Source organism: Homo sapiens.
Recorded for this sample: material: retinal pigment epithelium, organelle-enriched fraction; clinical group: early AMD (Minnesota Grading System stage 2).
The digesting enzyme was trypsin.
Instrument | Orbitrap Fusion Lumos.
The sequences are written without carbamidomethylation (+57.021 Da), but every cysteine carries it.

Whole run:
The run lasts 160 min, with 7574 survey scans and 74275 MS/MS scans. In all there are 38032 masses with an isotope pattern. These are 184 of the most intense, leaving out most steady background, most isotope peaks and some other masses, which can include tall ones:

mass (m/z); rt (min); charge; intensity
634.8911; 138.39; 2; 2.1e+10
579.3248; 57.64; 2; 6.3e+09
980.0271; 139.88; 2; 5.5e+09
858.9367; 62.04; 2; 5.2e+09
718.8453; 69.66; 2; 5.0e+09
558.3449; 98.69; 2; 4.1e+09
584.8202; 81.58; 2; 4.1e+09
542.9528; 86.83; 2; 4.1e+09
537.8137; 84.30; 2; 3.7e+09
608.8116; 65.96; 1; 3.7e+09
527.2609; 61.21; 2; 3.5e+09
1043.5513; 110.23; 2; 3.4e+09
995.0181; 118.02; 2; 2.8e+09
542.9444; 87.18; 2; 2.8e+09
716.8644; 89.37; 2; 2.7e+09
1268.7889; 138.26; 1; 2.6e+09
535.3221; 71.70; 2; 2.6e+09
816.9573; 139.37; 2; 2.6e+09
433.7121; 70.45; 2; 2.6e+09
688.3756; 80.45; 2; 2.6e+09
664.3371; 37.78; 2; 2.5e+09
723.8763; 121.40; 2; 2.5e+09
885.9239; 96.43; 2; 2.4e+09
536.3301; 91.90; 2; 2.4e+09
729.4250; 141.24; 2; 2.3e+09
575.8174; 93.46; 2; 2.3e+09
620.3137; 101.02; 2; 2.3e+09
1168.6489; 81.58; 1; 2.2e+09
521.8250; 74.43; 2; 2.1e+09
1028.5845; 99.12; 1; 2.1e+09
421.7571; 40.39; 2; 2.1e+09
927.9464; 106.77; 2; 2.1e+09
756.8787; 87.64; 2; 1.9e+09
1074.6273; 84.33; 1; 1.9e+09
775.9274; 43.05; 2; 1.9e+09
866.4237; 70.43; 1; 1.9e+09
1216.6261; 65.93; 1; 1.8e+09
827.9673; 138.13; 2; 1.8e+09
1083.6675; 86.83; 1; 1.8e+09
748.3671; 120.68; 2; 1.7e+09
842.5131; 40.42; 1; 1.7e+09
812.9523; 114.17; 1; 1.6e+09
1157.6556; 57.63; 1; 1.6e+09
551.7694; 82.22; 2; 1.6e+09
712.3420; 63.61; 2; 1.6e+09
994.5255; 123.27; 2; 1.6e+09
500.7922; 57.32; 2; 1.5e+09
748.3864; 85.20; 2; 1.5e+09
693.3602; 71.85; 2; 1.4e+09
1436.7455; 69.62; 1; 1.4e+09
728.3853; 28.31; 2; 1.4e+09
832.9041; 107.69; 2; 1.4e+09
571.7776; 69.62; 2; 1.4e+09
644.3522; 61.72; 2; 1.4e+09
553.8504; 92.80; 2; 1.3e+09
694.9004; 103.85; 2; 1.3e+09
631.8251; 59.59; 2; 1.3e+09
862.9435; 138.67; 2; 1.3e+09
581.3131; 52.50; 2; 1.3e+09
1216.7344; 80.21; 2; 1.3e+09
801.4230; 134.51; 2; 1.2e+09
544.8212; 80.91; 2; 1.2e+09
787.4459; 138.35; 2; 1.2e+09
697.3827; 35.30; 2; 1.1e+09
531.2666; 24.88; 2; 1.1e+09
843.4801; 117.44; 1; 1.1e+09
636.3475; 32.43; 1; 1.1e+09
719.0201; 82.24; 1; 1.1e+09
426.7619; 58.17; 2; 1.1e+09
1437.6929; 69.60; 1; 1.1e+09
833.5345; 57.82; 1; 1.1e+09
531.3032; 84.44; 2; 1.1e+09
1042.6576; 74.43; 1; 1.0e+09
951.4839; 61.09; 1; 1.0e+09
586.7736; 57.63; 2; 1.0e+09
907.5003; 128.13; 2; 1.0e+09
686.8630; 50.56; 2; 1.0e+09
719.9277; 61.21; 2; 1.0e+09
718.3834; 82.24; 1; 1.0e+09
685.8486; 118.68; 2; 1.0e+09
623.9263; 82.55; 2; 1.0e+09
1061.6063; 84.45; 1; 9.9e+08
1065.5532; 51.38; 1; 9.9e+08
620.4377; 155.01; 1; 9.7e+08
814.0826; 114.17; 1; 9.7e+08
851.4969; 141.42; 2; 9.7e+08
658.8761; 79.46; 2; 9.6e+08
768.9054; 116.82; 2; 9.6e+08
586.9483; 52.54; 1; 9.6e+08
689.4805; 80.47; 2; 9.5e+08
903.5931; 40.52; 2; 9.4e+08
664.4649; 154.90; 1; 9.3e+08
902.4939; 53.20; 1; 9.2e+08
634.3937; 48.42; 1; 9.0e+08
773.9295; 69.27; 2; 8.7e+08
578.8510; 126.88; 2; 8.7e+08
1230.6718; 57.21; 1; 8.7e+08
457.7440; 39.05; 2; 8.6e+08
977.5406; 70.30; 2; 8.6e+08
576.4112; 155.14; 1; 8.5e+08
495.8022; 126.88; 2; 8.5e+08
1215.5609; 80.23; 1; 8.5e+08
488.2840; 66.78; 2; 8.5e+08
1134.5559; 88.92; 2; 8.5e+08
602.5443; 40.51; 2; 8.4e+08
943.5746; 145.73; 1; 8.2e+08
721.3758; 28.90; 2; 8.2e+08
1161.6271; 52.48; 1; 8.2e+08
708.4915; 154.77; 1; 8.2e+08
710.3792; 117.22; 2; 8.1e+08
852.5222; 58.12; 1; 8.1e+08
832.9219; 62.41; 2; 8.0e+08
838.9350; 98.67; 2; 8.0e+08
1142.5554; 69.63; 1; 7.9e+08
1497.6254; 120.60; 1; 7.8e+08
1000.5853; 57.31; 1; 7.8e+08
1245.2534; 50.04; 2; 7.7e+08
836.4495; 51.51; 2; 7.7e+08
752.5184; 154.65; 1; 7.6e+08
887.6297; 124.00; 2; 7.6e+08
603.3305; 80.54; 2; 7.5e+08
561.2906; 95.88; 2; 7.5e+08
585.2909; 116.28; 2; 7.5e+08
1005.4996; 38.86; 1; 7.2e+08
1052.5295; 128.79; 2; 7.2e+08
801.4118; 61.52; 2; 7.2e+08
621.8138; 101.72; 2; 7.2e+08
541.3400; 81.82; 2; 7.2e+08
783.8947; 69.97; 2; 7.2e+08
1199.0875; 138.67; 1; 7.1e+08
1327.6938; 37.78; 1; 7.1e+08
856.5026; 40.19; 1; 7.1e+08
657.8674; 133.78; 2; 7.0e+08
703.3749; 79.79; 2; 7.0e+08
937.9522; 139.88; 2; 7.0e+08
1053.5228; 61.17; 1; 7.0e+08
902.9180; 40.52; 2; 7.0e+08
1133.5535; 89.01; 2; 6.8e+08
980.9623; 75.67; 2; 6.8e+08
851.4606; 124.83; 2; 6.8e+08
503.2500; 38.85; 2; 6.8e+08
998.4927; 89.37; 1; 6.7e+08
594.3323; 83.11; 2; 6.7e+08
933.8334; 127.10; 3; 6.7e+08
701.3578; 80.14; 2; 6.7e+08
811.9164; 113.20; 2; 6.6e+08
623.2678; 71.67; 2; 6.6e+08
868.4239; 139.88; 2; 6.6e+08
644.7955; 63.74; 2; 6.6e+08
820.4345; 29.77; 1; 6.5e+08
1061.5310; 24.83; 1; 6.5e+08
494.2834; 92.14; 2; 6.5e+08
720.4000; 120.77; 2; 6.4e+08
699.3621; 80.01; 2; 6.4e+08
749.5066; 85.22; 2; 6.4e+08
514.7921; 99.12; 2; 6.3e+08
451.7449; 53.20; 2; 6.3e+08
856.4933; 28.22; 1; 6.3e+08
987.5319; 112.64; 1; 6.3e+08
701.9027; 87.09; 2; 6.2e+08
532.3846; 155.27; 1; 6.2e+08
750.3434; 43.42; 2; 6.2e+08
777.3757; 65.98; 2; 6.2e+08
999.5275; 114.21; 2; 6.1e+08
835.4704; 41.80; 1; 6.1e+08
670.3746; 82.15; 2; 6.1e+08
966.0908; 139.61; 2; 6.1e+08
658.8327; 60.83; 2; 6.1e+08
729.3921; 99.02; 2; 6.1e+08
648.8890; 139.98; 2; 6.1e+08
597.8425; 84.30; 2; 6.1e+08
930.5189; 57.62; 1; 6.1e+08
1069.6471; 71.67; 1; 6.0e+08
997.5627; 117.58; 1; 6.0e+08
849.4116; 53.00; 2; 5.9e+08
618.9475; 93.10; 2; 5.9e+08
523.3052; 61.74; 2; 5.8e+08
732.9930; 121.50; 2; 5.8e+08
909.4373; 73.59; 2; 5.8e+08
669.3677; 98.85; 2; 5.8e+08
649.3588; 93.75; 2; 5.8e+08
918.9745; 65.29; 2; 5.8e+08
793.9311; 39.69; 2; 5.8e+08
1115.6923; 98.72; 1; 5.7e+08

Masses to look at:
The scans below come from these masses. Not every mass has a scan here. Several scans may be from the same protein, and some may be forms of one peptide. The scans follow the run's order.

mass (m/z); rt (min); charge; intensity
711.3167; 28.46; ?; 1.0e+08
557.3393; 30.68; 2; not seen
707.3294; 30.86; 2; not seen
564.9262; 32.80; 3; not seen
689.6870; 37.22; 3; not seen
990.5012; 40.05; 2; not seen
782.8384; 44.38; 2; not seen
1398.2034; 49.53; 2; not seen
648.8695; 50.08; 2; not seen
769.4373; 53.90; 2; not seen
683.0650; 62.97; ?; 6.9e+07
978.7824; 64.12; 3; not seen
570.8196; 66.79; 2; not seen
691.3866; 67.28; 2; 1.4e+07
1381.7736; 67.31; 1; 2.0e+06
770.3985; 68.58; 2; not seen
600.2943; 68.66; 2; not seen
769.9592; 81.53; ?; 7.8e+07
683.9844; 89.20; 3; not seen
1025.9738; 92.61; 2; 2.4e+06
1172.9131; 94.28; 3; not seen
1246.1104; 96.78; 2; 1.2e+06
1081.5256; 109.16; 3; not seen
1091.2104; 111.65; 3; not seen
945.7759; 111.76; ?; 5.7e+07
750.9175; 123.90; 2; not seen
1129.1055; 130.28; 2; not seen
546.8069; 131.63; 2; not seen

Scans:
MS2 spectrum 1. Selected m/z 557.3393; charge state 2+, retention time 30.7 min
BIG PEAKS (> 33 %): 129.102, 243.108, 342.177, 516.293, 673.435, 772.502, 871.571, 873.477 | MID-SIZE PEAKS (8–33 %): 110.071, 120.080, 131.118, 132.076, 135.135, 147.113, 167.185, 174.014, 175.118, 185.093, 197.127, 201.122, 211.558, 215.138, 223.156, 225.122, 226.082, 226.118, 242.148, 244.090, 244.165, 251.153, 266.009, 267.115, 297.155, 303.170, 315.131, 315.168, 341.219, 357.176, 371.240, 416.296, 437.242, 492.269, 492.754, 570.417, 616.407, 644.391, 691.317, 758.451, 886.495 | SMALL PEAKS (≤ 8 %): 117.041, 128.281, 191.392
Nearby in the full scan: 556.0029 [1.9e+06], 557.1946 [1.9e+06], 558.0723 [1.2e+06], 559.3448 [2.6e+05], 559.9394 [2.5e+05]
Hits:
1. NQVVGLVTRK	0.99
Protein: H(+)/Cl(-) exchange transporter 7 (CLCN7, P51798)
Fragment assignments: 147.113: y(1), 616.407: y(5), 673.435: y(6), 772.502: y(7), 871.571: y(8), 243.108: b(2), 342.177: b(3), 129.102: y(1)-H2O, 226.082: b(2)-NH3

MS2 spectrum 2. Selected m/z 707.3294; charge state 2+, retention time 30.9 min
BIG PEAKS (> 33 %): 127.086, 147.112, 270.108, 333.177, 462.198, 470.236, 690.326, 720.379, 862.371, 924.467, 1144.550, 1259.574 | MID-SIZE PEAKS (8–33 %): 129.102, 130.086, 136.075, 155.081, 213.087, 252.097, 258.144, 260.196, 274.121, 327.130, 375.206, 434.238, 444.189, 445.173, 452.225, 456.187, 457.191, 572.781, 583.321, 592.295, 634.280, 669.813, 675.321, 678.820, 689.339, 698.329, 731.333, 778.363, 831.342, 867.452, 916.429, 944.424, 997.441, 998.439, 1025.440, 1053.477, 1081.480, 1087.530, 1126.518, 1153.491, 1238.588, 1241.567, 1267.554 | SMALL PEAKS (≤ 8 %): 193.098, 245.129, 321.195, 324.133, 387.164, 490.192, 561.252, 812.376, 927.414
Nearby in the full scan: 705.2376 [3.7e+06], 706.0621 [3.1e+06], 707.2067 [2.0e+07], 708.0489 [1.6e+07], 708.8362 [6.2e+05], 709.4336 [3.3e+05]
Hits: no peptide assigned

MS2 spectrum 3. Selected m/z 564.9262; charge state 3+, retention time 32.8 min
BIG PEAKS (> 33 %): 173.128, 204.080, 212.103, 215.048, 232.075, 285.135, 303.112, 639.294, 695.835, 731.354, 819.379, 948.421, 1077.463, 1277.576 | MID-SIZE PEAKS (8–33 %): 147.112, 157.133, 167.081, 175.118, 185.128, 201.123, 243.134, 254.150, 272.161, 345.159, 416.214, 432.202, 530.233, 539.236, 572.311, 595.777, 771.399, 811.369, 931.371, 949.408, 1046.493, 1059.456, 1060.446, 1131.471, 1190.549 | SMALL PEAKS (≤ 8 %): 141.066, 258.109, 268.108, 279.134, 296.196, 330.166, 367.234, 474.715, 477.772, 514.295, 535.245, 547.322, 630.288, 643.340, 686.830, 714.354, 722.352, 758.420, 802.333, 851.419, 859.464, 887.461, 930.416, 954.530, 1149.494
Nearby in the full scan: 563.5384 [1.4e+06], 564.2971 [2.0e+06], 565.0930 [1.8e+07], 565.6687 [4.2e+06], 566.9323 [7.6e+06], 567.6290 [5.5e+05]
Hits:
1. ACALSIEESCRPGDK	0.99
Protein: Succinate dehydrogenase [ubiquinone] flavoprotein subunit, mitochondrial (SDHA, P31040)
Fragment assignments: 147.112: y(1), 416.214: y(4), 572.311: y(5), 819.379: y(7), 948.421: y(8), 474.715: y(8)++, 1077.463: y(9), 539.236: y(9)++, 1190.549: y(10), 595.777: y(10)++, 695.835: y(12)++, 731.354: y(13)++, 811.369: y(14)++, 232.075: b(2), 303.112: b(3), 930.416: y(8)-H2O, 1059.456: y(9)-H2O, 1060.446: y(9)-NH3, 530.233: y(9)-H2O++, 686.830: y(12)-H2O++, 722.352: y(13)-H2O++, 204.080: a(2), 157.133: AL-CO internal, 173.128: LS-CO internal, 185.128: AL internal, 201.123: LS internal, 243.134: IE internal, 254.150: ALS-H2O internal, 272.161: ALS internal, 330.166: SIE internal, 345.159: CAL internal

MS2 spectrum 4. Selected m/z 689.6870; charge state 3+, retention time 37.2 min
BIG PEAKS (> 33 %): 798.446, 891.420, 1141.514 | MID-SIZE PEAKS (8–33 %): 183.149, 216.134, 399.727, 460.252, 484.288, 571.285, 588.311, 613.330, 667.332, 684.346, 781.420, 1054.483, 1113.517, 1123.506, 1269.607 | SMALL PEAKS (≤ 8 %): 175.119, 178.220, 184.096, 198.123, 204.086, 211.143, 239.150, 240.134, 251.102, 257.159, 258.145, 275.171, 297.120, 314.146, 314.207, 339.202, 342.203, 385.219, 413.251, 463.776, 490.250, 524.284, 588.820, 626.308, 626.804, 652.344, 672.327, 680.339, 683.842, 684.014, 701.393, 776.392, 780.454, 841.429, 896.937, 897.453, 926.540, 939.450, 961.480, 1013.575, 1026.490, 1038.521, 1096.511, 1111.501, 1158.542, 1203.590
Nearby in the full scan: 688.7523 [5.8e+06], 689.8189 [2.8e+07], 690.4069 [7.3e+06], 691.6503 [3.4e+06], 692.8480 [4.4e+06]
Hits:
1. VRIDEYDYSKPIQGQQK	0.99
Protein: Succinate dehydrogenase [ubiquinone] flavoprotein subunit, mitochondrial (SDHA, P31040)
Fragment assignments: 275.171: y(2), 460.252: y(4), 588.311: y(5), 701.393: y(6), 798.446: y(7), 399.727: y(7)++, 926.540: y(8), 463.776: y(8)++, 1013.575: y(9), 588.820: y(10)++, 484.288: b(4), 613.330: b(5), 776.392: b(6), 891.420: b(7), 1054.483: b(8), 1141.514: b(9), 1269.607: b(10), 257.159: y(2)-H2O, 258.145: y(2)-NH3, 385.219: y(3)-H2O, 571.285: y(5)-NH3, 781.420: y(7)-NH3, 239.150: b(2)-NH3, 1123.506: b(9)-H2O, 626.308: b(10)-H2O++, 1026.490: a(8), 1113.517: a(9), 684.014: precursor-NH3+++, 183.149: PI-CO internal, 198.123: SK-H2O internal, 211.143: PI internal, 216.134: SK internal, 251.102: YS internal, 314.146: QGQ internal, 339.202: PIQ internal, 524.284: PIQGQ internal, 652.344: PIQGQQ internal, 626.804: b(10)-H2O++ iso1, 684.346: precursor-NH3+++ iso1

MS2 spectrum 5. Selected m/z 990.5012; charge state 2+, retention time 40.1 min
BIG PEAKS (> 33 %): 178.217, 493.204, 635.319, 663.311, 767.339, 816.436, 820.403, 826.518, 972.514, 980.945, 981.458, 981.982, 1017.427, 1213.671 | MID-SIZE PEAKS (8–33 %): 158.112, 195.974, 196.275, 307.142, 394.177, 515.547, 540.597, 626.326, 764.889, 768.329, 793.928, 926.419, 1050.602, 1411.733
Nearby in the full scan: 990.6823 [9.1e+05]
Hits:
1. RKVESIIHSYPEFSCK	0.90
Protein: Peroxisomal acyl-coenzyme A oxidase 2 (ACOX2, Q99424)
Fragment assignments: 307.142: y(2), 394.177: y(3), 767.339: y(6), 1017.427: y(8), 826.518: b(7), 1050.602: b(9), 1213.671: b(10), 793.928: b(13)++, 981.982: precursor-NH3++

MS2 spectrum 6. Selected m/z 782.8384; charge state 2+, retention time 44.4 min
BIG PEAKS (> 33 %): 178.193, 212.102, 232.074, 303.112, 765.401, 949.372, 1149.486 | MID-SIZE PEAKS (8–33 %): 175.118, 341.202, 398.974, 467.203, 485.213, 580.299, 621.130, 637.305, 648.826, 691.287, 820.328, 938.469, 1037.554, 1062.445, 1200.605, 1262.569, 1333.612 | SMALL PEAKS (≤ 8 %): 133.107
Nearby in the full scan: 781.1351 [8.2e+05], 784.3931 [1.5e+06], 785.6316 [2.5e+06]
Against scan 3, this peptide measures about 128.09 Da lighter. Recurring here: scan 3's b(2) and b(3). Moved by the same mass: scan 3's y(7) to 691.287 (y(6) here), y(8) to 820.328 (y(7) here), y(9) to 949.372 (y(8) here), y(10) to 1062.445 (y(9) here).
Hits:
1. ACALSIEESCRPGD	0.99
Protein: Succinate dehydrogenase [ubiquinone] flavoprotein subunit, mitochondrial (SDHA, P31040)
Fragment assignments: 691.287: y(6), 820.328: y(7), 949.372: y(8), 1062.445: y(9), 1149.486: y(10), 1262.569: y(11), 1333.612: y(12), 232.074: b(2), 303.112: b(3), 485.213: b(5)-H2O

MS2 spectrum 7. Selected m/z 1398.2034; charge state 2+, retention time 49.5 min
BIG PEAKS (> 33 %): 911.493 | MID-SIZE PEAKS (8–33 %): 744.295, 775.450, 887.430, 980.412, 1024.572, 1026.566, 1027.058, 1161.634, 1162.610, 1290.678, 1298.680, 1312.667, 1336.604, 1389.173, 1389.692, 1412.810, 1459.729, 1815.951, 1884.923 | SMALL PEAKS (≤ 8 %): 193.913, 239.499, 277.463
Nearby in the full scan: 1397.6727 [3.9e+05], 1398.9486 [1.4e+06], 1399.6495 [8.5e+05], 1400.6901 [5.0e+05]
Hits:
1. GCGPEKDHVYLQLHHLPPEQLATR	0.90
Protein: Succinate dehydrogenase [ubiquinone] flavoprotein subunit, mitochondrial (SDHA, P31040)
Fragment assignments: 911.493: y(8), 1024.572: y(9), 1161.634: y(10), 1298.680: y(11), 1815.951: y(15), 1026.566: y(17)++, 744.295: b(7), 980.412: b(9), 1884.923: b(16), 1389.173: precursor-H2O++, 1389.692: precursor-NH3++

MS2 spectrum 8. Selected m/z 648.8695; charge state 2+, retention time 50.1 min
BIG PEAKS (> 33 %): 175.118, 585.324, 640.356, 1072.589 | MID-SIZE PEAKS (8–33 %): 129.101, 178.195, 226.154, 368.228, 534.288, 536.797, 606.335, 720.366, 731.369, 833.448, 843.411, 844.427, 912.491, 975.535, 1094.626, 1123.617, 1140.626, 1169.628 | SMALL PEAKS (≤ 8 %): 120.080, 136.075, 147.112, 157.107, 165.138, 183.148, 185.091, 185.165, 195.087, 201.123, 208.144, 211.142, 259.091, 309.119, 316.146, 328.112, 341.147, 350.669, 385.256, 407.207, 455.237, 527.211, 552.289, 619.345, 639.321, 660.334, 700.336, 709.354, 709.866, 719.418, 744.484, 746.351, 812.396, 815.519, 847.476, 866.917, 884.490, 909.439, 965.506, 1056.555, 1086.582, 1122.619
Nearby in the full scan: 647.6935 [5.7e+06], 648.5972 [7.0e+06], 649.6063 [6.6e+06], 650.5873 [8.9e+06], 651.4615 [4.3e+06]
Hits:
1. RGMHAFIVPIR	0.99
Protein: Peroxisomal acyl-coenzyme A oxidase 2 (ACOX2, Q99424)
Fragment assignments: 175.118: y(1), 385.256: y(3), 744.484: y(6), 815.519: y(7), 1140.626: y(10), 700.336: b(6), 350.669: b(6)++, 407.207: b(7)++, 912.491: b(8), 1122.619: b(10), 157.107: y(1)-H2O, 368.228: y(3)-NH3, 1123.617: y(10)-NH3, 884.490: a(8), 1094.626: a(10), 640.356: precursor-NH3++, 120.080: imm(F)

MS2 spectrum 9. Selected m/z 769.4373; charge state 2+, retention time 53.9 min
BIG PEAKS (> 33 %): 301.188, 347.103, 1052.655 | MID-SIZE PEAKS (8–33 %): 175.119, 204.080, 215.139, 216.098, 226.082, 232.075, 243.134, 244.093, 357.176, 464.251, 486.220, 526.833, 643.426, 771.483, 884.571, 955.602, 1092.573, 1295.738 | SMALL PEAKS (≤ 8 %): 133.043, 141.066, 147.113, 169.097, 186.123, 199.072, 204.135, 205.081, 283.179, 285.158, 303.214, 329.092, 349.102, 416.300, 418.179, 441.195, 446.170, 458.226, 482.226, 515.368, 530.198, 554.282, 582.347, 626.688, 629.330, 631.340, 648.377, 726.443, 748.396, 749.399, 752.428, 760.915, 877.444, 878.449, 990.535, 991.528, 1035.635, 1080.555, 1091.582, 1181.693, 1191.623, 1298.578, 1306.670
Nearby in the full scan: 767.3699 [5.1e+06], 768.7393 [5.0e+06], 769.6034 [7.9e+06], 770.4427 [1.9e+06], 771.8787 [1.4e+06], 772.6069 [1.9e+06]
Hits:
1. LENEPAIQQVLKR	0.99
Protein: Peroxisomal acyl-coenzyme A oxidase 2 (ACOX2, Q99424)
Fragment assignments: 175.119: y(1), 303.214: y(2), 416.300: y(3), 515.368: y(4), 643.426: y(5), 771.483: y(6), 884.571: y(7), 955.602: y(8), 1052.655: y(9), 526.833: y(9)++, 1181.693: y(10), 1295.738: y(11), 648.377: y(11)++, 243.134: b(2), 357.176: b(3), 486.220: b(4), 1035.635: y(9)-NH3, 582.347: y(10)-H2O++, 877.444: b(8)-H2O, 215.139: a(2), 458.226: a(4), 169.097: PA internal, 216.098: EN-CO internal, 226.082: EN-H2O internal, 244.093: EN internal, 878.449: b(8)-H2O iso1
Probably mixed in: CADVTLEGQVYPGK/2 at m/z 768.87, with 147.113: y(1), 204.135: y(2), 232.075: b(2), 301.188: y(3), 347.103: b(3), 446.170: b(4), 464.251: y(4), 748.396: y(7), 1091.582: y(10)

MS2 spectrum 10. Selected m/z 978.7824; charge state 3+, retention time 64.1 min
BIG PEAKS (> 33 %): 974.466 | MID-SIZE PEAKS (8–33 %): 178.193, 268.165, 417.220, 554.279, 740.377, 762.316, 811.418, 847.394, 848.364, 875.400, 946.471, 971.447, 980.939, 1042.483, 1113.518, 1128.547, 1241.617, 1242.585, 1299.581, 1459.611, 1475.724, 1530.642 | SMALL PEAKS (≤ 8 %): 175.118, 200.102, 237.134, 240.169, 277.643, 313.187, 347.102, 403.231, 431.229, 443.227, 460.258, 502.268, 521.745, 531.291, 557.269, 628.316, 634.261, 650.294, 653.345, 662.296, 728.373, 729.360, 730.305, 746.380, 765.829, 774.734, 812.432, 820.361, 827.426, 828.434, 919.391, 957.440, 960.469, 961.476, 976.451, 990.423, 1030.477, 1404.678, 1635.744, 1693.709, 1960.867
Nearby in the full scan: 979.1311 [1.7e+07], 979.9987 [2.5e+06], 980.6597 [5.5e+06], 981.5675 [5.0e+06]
Hits:
1. HVN[Ammonia-loss]GQDQIVPGLYACGEAACASVHGANR	0.45
2. HVNGQ[Ammonia-loss]DQIVPGLYACGEAACASVHGANR	0.20
Protein: Succinate dehydrogenase [ubiquinone] flavoprotein subunit, mitochondrial (SDHA, P31040), if the peptide is right
Fragment assignments for the leading candidate: 175.118: y(1), 417.220: y(4), 554.279: y(5), 277.643: y(5)++, 653.345: y(6), 740.377: y(7), 811.418: y(8), 971.447: y(9), 1042.483: y(10), 521.745: y(10)++, 1113.518: y(11), 557.269: y(11)++, 1299.581: y(13), 650.294: y(13)++, 1459.611: y(14), 730.305: y(14)++, 1530.642: y(15), 765.829: y(15)++, 1693.709: y(16), 1960.867: y(19), 980.939: y(19)++, 1030.477: y(20)++, 237.134: b(2), 634.261: b(6), 762.316: b(7), 875.400: b(8), 974.466: b(9), 1128.547: b(11), 1241.617: b(12), 1404.678: b(13), 1475.724: b(14), 1635.744: b(15), 957.440: b(9)-NH3, 729.360: b(14)-H2O++, 946.471: a(9), 268.165: PGL internal, 347.102: CGE internal, 431.229: PGLY internal, 502.268: PGLYA internal, 662.296: PGLYAC internal

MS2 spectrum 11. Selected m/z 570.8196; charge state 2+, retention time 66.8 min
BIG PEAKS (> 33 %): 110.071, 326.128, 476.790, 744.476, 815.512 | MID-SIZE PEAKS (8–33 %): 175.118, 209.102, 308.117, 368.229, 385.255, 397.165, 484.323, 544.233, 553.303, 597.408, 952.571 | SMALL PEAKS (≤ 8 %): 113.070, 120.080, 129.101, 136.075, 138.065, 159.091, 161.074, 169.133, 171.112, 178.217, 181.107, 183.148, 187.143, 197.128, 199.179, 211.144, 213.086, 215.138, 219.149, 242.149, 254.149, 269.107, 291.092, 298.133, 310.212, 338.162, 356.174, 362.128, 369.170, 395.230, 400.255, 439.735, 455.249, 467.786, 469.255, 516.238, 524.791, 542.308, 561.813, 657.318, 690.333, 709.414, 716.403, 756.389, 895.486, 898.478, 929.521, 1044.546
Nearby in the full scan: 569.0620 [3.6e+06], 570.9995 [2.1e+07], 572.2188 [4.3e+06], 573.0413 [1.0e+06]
Compared with scan 8, this peptide measures about 156.10 Da lighter. The peaks in common include scan 8's y(1), y(3), y(6) and y(7). Shifted by that mass: scan 8's b(6) to 544.233 (b(5) here), b(8) to 756.389 (b(7) here).
Hits:
1. GMHAFIVPIR	0.99
Protein: Peroxisomal acyl-coenzyme A oxidase 2 (ACOX2, Q99424)
Fragment assignments: 175.118: y(1), 385.255: y(3), 484.323: y(4), 597.408: y(5), 744.476: y(6), 815.512: y(7), 952.571: y(8), 476.790: y(8)++, 542.308: y(9)++, 326.128: b(3), 397.165: b(4), 544.233: b(5), 657.318: b(6), 756.389: b(7), 368.229: y(3)-NH3, 308.117: b(3)-H2O, 161.074: a(2), 298.133: a(3), 369.170: a(4), 516.238: a(5), 561.813: precursor-H2O++, 169.133: VP-CO internal, 181.107: HA-CO internal, 183.148: PI-CO internal, 197.128: VP internal, 209.102: HA internal, 211.144: PI internal, 269.107: MH internal, 310.212: IVP internal, 356.174: HAF internal, 469.255: HAFI internal, 110.071: imm(H), 120.080: imm(F)

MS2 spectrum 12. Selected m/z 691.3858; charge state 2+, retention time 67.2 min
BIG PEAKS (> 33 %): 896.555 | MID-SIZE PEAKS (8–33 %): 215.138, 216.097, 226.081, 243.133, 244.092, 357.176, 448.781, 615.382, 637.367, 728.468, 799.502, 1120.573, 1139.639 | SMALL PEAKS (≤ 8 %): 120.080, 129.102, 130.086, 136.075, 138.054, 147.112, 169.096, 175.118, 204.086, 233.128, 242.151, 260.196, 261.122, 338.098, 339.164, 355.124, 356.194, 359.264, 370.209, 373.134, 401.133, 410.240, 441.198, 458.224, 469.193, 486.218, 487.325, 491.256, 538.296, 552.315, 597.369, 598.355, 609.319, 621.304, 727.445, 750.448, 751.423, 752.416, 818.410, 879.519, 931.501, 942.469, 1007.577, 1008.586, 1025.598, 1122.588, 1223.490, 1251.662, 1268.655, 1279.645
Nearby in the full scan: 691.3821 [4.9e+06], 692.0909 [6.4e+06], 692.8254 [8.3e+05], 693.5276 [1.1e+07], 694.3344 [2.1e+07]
Against scan 9, the neutral mass is about 156.10 Da lighter. Recurring here: that scan's b(2), b(3) and b(4). Shifted by that mass: scan 9's y(2) to 147.112 (y(1) here), y(3) to 260.196 (y(2) here), y(4) to 359.264 (y(3) here), y(5) to 487.325 (y(4) here), y(6) to 615.382 (y(5) here).
Hits:
1. LENEPAIQQVLK	0.99
Protein: Peroxisomal acyl-coenzyme A oxidase 2 (ACOX2, Q99424)
Fragment assignments: 147.112: y(1), 260.196: y(2), 359.264: y(3), 487.325: y(4), 615.382: y(5), 728.468: y(6), 799.502: y(7), 896.555: y(8), 448.781: y(8)++, 1025.598: y(9), 1139.639: y(10), 243.133: b(2), 357.176: b(3), 486.218: b(4), 129.102: y(1)-H2O, 130.086: y(1)-NH3, 598.355: y(5)-NH3, 1007.577: y(9)-H2O, 1251.662: y(11)-NH3, 339.164: b(3)-H2O, 469.193: b(4)-NH3, 215.138: a(2), 458.224: a(4), 169.096: PA internal, 216.097: EN-CO internal, 226.081: EN-H2O internal, 242.151: IQ internal, 244.092: EN internal, 355.124: ENE-H2O internal, 356.194: QQV internal, 370.209: IQQ internal, 373.134: ENE internal, 410.240: PAIQ internal, 538.296: PAIQQ internal, 637.367: PAIQQV internal, 1008.586: y(9)-H2O iso1

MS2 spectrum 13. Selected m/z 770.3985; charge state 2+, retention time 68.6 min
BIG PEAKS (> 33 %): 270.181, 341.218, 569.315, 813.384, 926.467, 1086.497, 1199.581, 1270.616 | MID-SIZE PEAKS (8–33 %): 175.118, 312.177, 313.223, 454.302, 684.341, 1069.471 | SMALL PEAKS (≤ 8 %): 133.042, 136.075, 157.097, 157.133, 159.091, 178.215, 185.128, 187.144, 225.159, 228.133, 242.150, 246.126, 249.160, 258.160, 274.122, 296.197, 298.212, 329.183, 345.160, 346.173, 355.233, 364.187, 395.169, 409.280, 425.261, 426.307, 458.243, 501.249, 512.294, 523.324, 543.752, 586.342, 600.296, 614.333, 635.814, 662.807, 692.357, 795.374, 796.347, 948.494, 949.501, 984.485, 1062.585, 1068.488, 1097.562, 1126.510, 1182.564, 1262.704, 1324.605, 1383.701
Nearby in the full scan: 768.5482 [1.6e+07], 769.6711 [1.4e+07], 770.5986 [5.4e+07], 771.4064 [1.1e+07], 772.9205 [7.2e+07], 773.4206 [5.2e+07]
Hits:
1. GVIALCIEDGSIHR	0.99
Protein: Succinate dehydrogenase [ubiquinone] flavoprotein subunit, mitochondrial (SDHA, P31040)
Fragment assignments: 175.118: y(1), 312.177: y(2), 425.261: y(3), 512.294: y(4), 569.315: y(5), 684.341: y(6), 813.384: y(7), 926.467: y(8), 1086.497: y(9), 543.752: y(9)++, 1199.581: y(10), 600.296: y(10)++, 1270.616: y(11), 635.814: y(11)++, 1383.701: y(12), 692.357: y(12)++, 157.097: b(2), 270.181: b(3), 341.218: b(4), 454.302: b(5), 614.333: b(6), 795.374: y(7)-H2O, 1068.488: y(9)-H2O, 1069.471: y(9)-NH3, 1182.564: y(10)-NH3, 313.223: a(4), 426.307: a(5), 157.133: IA-CO internal, 185.128: IA internal, 246.126: LC-CO internal, 274.122: LC internal, 298.212: IAL internal, 345.160: ALC internal, 458.243: IALC internal, 133.042: imm(C(cam))

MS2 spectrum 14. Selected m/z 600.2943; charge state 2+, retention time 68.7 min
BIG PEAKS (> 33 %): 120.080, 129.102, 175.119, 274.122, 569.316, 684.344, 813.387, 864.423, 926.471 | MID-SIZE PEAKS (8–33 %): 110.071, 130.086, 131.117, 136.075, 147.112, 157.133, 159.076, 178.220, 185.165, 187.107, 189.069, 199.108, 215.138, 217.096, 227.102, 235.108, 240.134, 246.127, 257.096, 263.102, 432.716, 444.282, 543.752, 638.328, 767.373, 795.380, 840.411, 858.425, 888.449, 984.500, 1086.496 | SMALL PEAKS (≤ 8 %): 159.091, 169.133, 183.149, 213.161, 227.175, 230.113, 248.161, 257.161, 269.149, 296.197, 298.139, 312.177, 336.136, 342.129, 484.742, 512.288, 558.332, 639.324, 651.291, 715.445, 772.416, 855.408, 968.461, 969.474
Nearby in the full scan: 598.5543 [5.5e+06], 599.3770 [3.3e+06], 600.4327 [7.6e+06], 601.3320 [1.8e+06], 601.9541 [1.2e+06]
Relative to scan 13, the neutral mass is about 340.21 Da lighter. Recurring here: that scan's y(2), y(4), y(5), y(6), y(7), y(8), y(9) and y(9)++. Moved by the same mass: that scan's b(6) to 274.122 (b(2) here).
Hits:
1. LCIEDGSIHR	0.99
Protein: Succinate dehydrogenase [ubiquinone] flavoprotein subunit, mitochondrial (SDHA, P31040)
Fragment assignments: 175.119: y(1), 312.177: y(2), 512.288: y(4), 569.316: y(5), 684.344: y(6), 813.387: y(7), 926.471: y(8), 1086.496: y(9), 543.752: y(9)++, 274.122: b(2), 795.380: y(7)-H2O, 246.127: a(2), 110.071: imm(H)

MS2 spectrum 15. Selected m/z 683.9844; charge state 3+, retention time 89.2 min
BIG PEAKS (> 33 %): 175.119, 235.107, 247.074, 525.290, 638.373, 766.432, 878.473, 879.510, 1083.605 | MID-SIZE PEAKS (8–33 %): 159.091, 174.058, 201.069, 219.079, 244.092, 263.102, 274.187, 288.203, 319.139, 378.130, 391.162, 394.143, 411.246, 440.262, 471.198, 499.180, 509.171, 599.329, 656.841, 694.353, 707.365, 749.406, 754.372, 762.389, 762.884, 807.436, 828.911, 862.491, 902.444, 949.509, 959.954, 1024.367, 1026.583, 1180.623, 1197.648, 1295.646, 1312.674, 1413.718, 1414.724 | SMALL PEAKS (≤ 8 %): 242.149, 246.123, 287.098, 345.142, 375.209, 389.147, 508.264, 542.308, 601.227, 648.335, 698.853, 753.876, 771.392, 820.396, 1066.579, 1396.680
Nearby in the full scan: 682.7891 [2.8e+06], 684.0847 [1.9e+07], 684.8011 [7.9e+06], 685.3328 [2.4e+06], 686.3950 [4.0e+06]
Hits:
1. MDFDQTDNGFLQLNHVR	0.99
Protein: Peroxisomal acyl-coenzyme A oxidase 2 (ACOX2, Q99424)
Fragment assignments: 175.119: y(1), 274.187: y(2), 411.246: y(3), 525.290: y(4), 638.373: y(5), 766.432: y(6), 879.510: y(7), 440.262: y(7)++, 1026.583: y(8), 1083.605: y(9), 542.308: y(9)++, 1197.648: y(10), 599.329: y(10)++, 1312.674: y(11), 656.841: y(11)++, 1413.718: y(12), 707.365: y(12)++, 771.392: y(13)++, 828.911: y(14)++, 902.444: y(15)++, 959.954: y(16)++, 247.074: b(2), 394.143: b(3), 509.171: b(4), 1024.367: b(9), 508.264: y(4)-NH3, 749.406: y(6)-NH3, 375.209: y(6)-NH3++, 862.491: y(7)-NH3, 1066.579: y(9)-NH3, 1180.623: y(10)-NH3, 1295.646: y(11)-NH3, 698.853: y(12)-NH3++, 762.389: y(13)-H2O++, 762.884: y(13)-NH3++, 820.396: y(14)-NH3++, 219.079: a(2), 235.107: DF-CO internal, 242.149: LQ internal, 244.092: DQ internal, 263.102: DF internal, 287.098: DNG internal, 319.139: NGF internal, 345.142: DQT internal, 378.130: DFD internal, 391.162: FDQ internal, 1414.724: y(12) iso1
Probably mixed in: SGSWAAIYQDIR/2 at m/z 683.84, with 288.203: y(2), 694.353: y(5), 807.436: y(6), 878.473: y(7), 949.509: y(8)

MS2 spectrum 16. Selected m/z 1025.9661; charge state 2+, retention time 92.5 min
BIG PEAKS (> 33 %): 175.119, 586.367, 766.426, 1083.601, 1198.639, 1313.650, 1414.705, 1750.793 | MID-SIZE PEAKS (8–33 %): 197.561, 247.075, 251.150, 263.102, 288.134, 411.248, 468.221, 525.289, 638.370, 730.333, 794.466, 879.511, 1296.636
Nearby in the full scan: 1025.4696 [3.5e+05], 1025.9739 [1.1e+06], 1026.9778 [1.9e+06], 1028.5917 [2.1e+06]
Compared with scan 15, this peptide measures about 0.99 Da heavier. Recurring here: that scan's b(2), y(1), y(3), y(4), y(5), y(6), y(7) and y(9). Moved by the same mass: that scan's y(10) to 1198.639, y(11) to 1313.650, y(12) to 1414.705.
Hits:
1. MDFDQTDN[Deamidated]GFLQLNHVR	0.99
Protein: Peroxisomal acyl-coenzyme A oxidase 2 (ACOX2, Q99424)
Fragment assignments: 175.119: y(1), 411.248: y(3), 525.289: y(4), 638.370: y(5), 766.426: y(6), 879.511: y(7), 1083.601: y(9), 1198.639: y(10), 1313.650: y(11), 1414.705: y(12), 247.075: b(2), 1296.636: y(11)-NH3, 263.102: DF internal

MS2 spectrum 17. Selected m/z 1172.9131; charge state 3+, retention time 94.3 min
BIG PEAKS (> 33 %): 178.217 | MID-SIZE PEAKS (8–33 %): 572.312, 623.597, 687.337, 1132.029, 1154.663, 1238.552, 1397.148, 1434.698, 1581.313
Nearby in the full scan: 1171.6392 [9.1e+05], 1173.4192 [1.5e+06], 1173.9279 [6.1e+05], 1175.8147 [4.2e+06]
Hits:
1. EKVGVIVDVLSDTASNHNGFPVVEHADDTQPAR	0.60
Protein: H(+)/Cl(-) exchange transporter 7 (CLCN7, P51798), if the peptide is right
Fragment assignments: 572.312: y(5), 687.337: y(6), 1238.552: y(11), 1434.698: y(13), 1132.029: y(21)++

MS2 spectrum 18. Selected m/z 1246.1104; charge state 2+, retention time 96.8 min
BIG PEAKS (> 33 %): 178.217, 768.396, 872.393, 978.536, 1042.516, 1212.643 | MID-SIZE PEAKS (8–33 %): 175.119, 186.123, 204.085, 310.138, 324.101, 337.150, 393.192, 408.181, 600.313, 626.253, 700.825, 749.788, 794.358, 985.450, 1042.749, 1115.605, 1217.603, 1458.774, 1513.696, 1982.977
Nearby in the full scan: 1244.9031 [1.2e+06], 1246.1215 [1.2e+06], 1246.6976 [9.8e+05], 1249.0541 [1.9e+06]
Hits:
1. [Gln->pyro-Glu]-QQPAPPDCGVFVPHPLPAPAGEAR	0.90
Protein: Beta/gamma crystallin domain-containing protein 1 (CRYBG1, Q9Y4K1)
Fragment assignments: 175.119: y(1), 600.313: y(6), 768.396: y(8), 978.536: y(10), 1115.605: y(11), 1212.643: y(12), 1458.774: y(14), 1042.516: y(20)++, 337.150: b(3), 408.181: b(4), 1513.696: b(14), 310.138: PPD internal

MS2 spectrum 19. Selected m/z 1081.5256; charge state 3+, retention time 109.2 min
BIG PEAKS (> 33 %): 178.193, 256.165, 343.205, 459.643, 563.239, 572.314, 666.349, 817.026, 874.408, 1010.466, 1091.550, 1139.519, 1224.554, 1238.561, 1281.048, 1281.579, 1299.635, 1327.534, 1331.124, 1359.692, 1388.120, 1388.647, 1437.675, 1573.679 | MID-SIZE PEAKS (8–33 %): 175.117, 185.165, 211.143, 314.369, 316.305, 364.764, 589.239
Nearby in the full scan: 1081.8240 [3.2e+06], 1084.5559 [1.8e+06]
Hits:
1. VGVIVDVLSDTASN[Ammonia-loss]HNGFPVVEHADDTQPAR	0.20
2. VGVIVDVLSDTASNHN[Ammonia-loss]GFPVVEHADDTQPAR	0.20
Protein: H(+)/Cl(-) exchange transporter 7 (CLCN7, P51798), if the peptide is right
Fragment assignments for the leading candidate: 175.117: y(1), 343.205: y(3), 572.314: y(5), 1010.466: y(9), 1139.519: y(10), 1238.561: y(11), 1224.554: y(23)++, 1388.120: y(26)++, 1437.675: y(27)++, 256.165: b(3)

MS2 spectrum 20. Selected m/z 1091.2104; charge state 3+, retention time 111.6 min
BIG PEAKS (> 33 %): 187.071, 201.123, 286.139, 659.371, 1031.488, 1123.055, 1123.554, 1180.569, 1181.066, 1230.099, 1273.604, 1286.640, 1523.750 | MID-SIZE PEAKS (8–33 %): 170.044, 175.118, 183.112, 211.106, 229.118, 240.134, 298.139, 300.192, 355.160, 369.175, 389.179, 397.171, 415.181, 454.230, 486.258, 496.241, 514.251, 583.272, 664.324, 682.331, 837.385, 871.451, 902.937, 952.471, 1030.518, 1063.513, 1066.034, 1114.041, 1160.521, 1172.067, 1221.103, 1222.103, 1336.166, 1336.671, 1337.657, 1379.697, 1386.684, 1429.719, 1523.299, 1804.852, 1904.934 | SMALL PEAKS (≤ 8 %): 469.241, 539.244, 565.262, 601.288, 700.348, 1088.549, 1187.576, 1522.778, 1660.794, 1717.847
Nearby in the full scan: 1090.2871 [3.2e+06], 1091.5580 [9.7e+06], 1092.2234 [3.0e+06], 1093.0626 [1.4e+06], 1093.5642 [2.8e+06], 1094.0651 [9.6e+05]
Hits: no peptide assigned

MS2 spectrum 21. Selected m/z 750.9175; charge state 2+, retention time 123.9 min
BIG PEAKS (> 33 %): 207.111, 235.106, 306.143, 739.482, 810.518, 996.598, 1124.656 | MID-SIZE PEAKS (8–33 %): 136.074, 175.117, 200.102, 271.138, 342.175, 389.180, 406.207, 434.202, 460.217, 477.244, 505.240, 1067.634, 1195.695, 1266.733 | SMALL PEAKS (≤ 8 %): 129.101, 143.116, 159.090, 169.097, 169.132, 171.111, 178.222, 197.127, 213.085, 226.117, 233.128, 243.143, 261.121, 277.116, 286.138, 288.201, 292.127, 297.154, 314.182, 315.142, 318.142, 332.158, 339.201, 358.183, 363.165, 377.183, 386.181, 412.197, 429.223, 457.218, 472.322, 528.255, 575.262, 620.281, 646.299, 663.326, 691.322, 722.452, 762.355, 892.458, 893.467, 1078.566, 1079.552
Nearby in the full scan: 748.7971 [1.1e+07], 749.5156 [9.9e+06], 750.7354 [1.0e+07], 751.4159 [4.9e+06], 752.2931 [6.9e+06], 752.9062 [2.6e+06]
Hits:
1. AYAAGAWAPAVALLR	0.99
Protein: Prolyl 3-hydroxylase 3 (P3H3, Q8IVL6)
Fragment assignments: 175.117: y(1), 288.201: y(2), 472.322: y(4), 739.482: y(7), 810.518: y(8), 996.598: y(9), 1067.634: y(10), 1124.656: y(11), 1195.695: y(12), 1266.733: y(13), 235.106: b(2), 306.143: b(3), 377.183: b(4), 434.202: b(5), 505.240: b(6), 691.322: b(7), 762.355: b(8), 722.452: y(7)-NH3, 207.111: a(2), 406.207: a(5), 477.244: a(6), 663.326: a(7), 143.116: AV-CO internal, 169.097: AP internal, 171.111: AV internal, 200.102: AAG internal, 271.138: AAGA internal, 315.142: GAW internal, 339.201: APAV internal, 363.165: YAAG internal, 386.181: AGAW internal, 136.074: imm(Y), 159.090: imm(W)

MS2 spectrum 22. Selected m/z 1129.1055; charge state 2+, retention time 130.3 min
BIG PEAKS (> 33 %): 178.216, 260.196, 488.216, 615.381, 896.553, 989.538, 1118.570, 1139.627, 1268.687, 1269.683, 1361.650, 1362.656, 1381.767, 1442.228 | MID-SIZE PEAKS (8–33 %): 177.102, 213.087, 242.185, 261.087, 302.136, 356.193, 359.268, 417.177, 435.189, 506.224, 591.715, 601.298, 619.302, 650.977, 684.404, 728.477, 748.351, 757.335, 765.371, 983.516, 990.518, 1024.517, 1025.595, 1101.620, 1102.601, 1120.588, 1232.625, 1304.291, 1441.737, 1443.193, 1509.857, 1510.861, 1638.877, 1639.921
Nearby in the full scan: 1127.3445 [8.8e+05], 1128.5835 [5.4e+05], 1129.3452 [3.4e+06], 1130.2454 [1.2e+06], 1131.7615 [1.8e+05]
Against scan 12, the neutral mass is about 875.44 Da heavier. Recurring here: that scan's y(2), y(3), y(5), y(6), y(8), y(9) and y(10). Moved by the same mass: that scan's b(2) to 1118.570 (b(10) here), b(3) to 1232.625 (b(11) here), b(4) to 1361.650 (b(12) here).
Hits:
1. GFTEALEKLENEPAIQQVLK	0.99
Protein: Peroxisomal acyl-coenzyme A oxidase 2 (ACOX2, Q99424)
Fragment assignments: 260.196: y(2), 359.268: y(3), 615.381: y(5), 728.477: y(6), 896.553: y(8), 1025.595: y(9), 1139.627: y(10), 1268.687: y(11), 1381.767: y(12), 1509.857: y(13), 1638.877: y(14), 435.189: b(4), 506.224: b(5), 619.302: b(6), 748.351: b(7), 989.538: b(9), 1118.570: b(10), 1232.625: b(11), 1361.650: b(12), 765.371: b(14)++, 242.185: y(2)-H2O, 417.177: b(4)-H2O, 488.216: b(5)-H2O, 601.298: b(6)-H2O, 990.518: b(18)-H2O++, 177.102: a(2), 1120.588: precursor-NH3++, 302.136: TEA internal, 356.193: QQV internal, 1269.683: y(11) iso1, 1362.656: b(12) iso1, 1510.861: y(13) iso1

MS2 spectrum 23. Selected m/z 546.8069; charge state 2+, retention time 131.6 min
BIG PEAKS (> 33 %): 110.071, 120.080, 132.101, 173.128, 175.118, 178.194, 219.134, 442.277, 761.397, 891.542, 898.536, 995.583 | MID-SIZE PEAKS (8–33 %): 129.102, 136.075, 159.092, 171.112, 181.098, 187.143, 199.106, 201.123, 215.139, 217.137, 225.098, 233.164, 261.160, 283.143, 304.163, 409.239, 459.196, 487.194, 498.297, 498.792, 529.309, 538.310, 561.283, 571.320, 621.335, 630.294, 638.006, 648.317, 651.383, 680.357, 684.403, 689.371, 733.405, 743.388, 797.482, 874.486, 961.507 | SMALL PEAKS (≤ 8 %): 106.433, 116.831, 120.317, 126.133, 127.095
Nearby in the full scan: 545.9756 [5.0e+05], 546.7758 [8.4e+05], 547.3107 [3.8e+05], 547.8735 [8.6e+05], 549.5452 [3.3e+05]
Hits:
1. FYLHSLLSL	0.99
Protein: Zinc transporter ZIP12 (SLC39A12, Q504Y0)
Fragment assignments: 132.101: y(1), 219.134: y(2), 561.283: b(4), 648.317: b(5), 761.397: b(6), 874.486: b(7), 961.507: b(8), 201.123: y(2)-H2O, 651.383: y(6)-H2O, 630.294: b(5)-H2O, 743.388: b(6)-H2O, 283.143: a(2), 733.405: a(6), 225.098: HS internal, 110.071: imm(H), 120.080: imm(F), 136.075: imm(Y)

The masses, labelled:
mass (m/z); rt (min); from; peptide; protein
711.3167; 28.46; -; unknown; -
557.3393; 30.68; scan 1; NQVVGLVTRK; CLCN7
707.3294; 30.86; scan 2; unknown; -
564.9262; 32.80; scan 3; ACALSIEESCRPGDK; SDHA
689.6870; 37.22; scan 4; VRIDEYDYSKPIQGQQK; SDHA
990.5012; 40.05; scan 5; RKVESIIHSYPEFSCK; ACOX2
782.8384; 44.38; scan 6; ACALSIEESCRPGD; SDHA
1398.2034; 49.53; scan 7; GCGPEKDHVYLQLHHLPPEQLATR; SDHA
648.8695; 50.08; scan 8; RGMHAFIVPIR; ACOX2
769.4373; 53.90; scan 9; LENEPAIQQVLKR; ACOX2
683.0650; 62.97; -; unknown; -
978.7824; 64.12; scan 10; HVN[Ammonia-loss]GQDQIVPGLYACGEAACASVHGANR (only a guess); SDHA, if the peptide is right
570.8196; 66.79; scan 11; GMHAFIVPIR; ACOX2
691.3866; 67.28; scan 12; LENEPAIQQVLK; ACOX2
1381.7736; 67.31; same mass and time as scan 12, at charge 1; LENEPAIQQVLK; ACOX2
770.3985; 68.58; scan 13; GVIALCIEDGSIHR; SDHA
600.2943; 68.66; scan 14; LCIEDGSIHR; SDHA
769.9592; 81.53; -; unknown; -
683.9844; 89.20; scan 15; MDFDQTDNGFLQLNHVR; ACOX2
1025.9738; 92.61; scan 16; MDFDQTDN[Deamidated]GFLQLNHVR; ACOX2
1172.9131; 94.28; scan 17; EKVGVIVDVLSDTASNHNGFPVVEHADDTQPAR (uncertain); CLCN7, if the peptide is right
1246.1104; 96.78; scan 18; [Gln->pyro-Glu]-QQPAPPDCGVFVPHPLPAPAGEAR; CRYBG1
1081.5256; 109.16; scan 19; VGVIVDVLSDTASN[Ammonia-loss]HNGFPVVEHADDTQPAR (only a guess); CLCN7, if the peptide is right
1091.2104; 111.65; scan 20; unknown; -
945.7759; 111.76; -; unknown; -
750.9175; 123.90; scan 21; AYAAGAWAPAVALLR; P3H3
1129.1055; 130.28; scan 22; GFTEALEKLENEPAIQQVLK; ACOX2
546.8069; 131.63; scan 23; FYLHSLLSL; SLC39A12

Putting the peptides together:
- Scans 3, 4, 6, 7, 13 and 14: 6 peptides of Succinate dehydrogenase [ubiquinone] flavoprotein subunit, mitochondrial (SDHA, P31040). These scans cover residues 233-246, 356-379, 466-480 and 599-615 of its 664 residues. Scan 10 may belong here too.
- Scans 5, 8, 9, 11, 12, 15, 16 and 22: 7 peptides of Peroxisomal acyl-coenzyme A oxidase 2 (ACOX2, Q99424). These scans cover residues 51-66, 215-225, 245-261 and 554-574 of its 681 residues.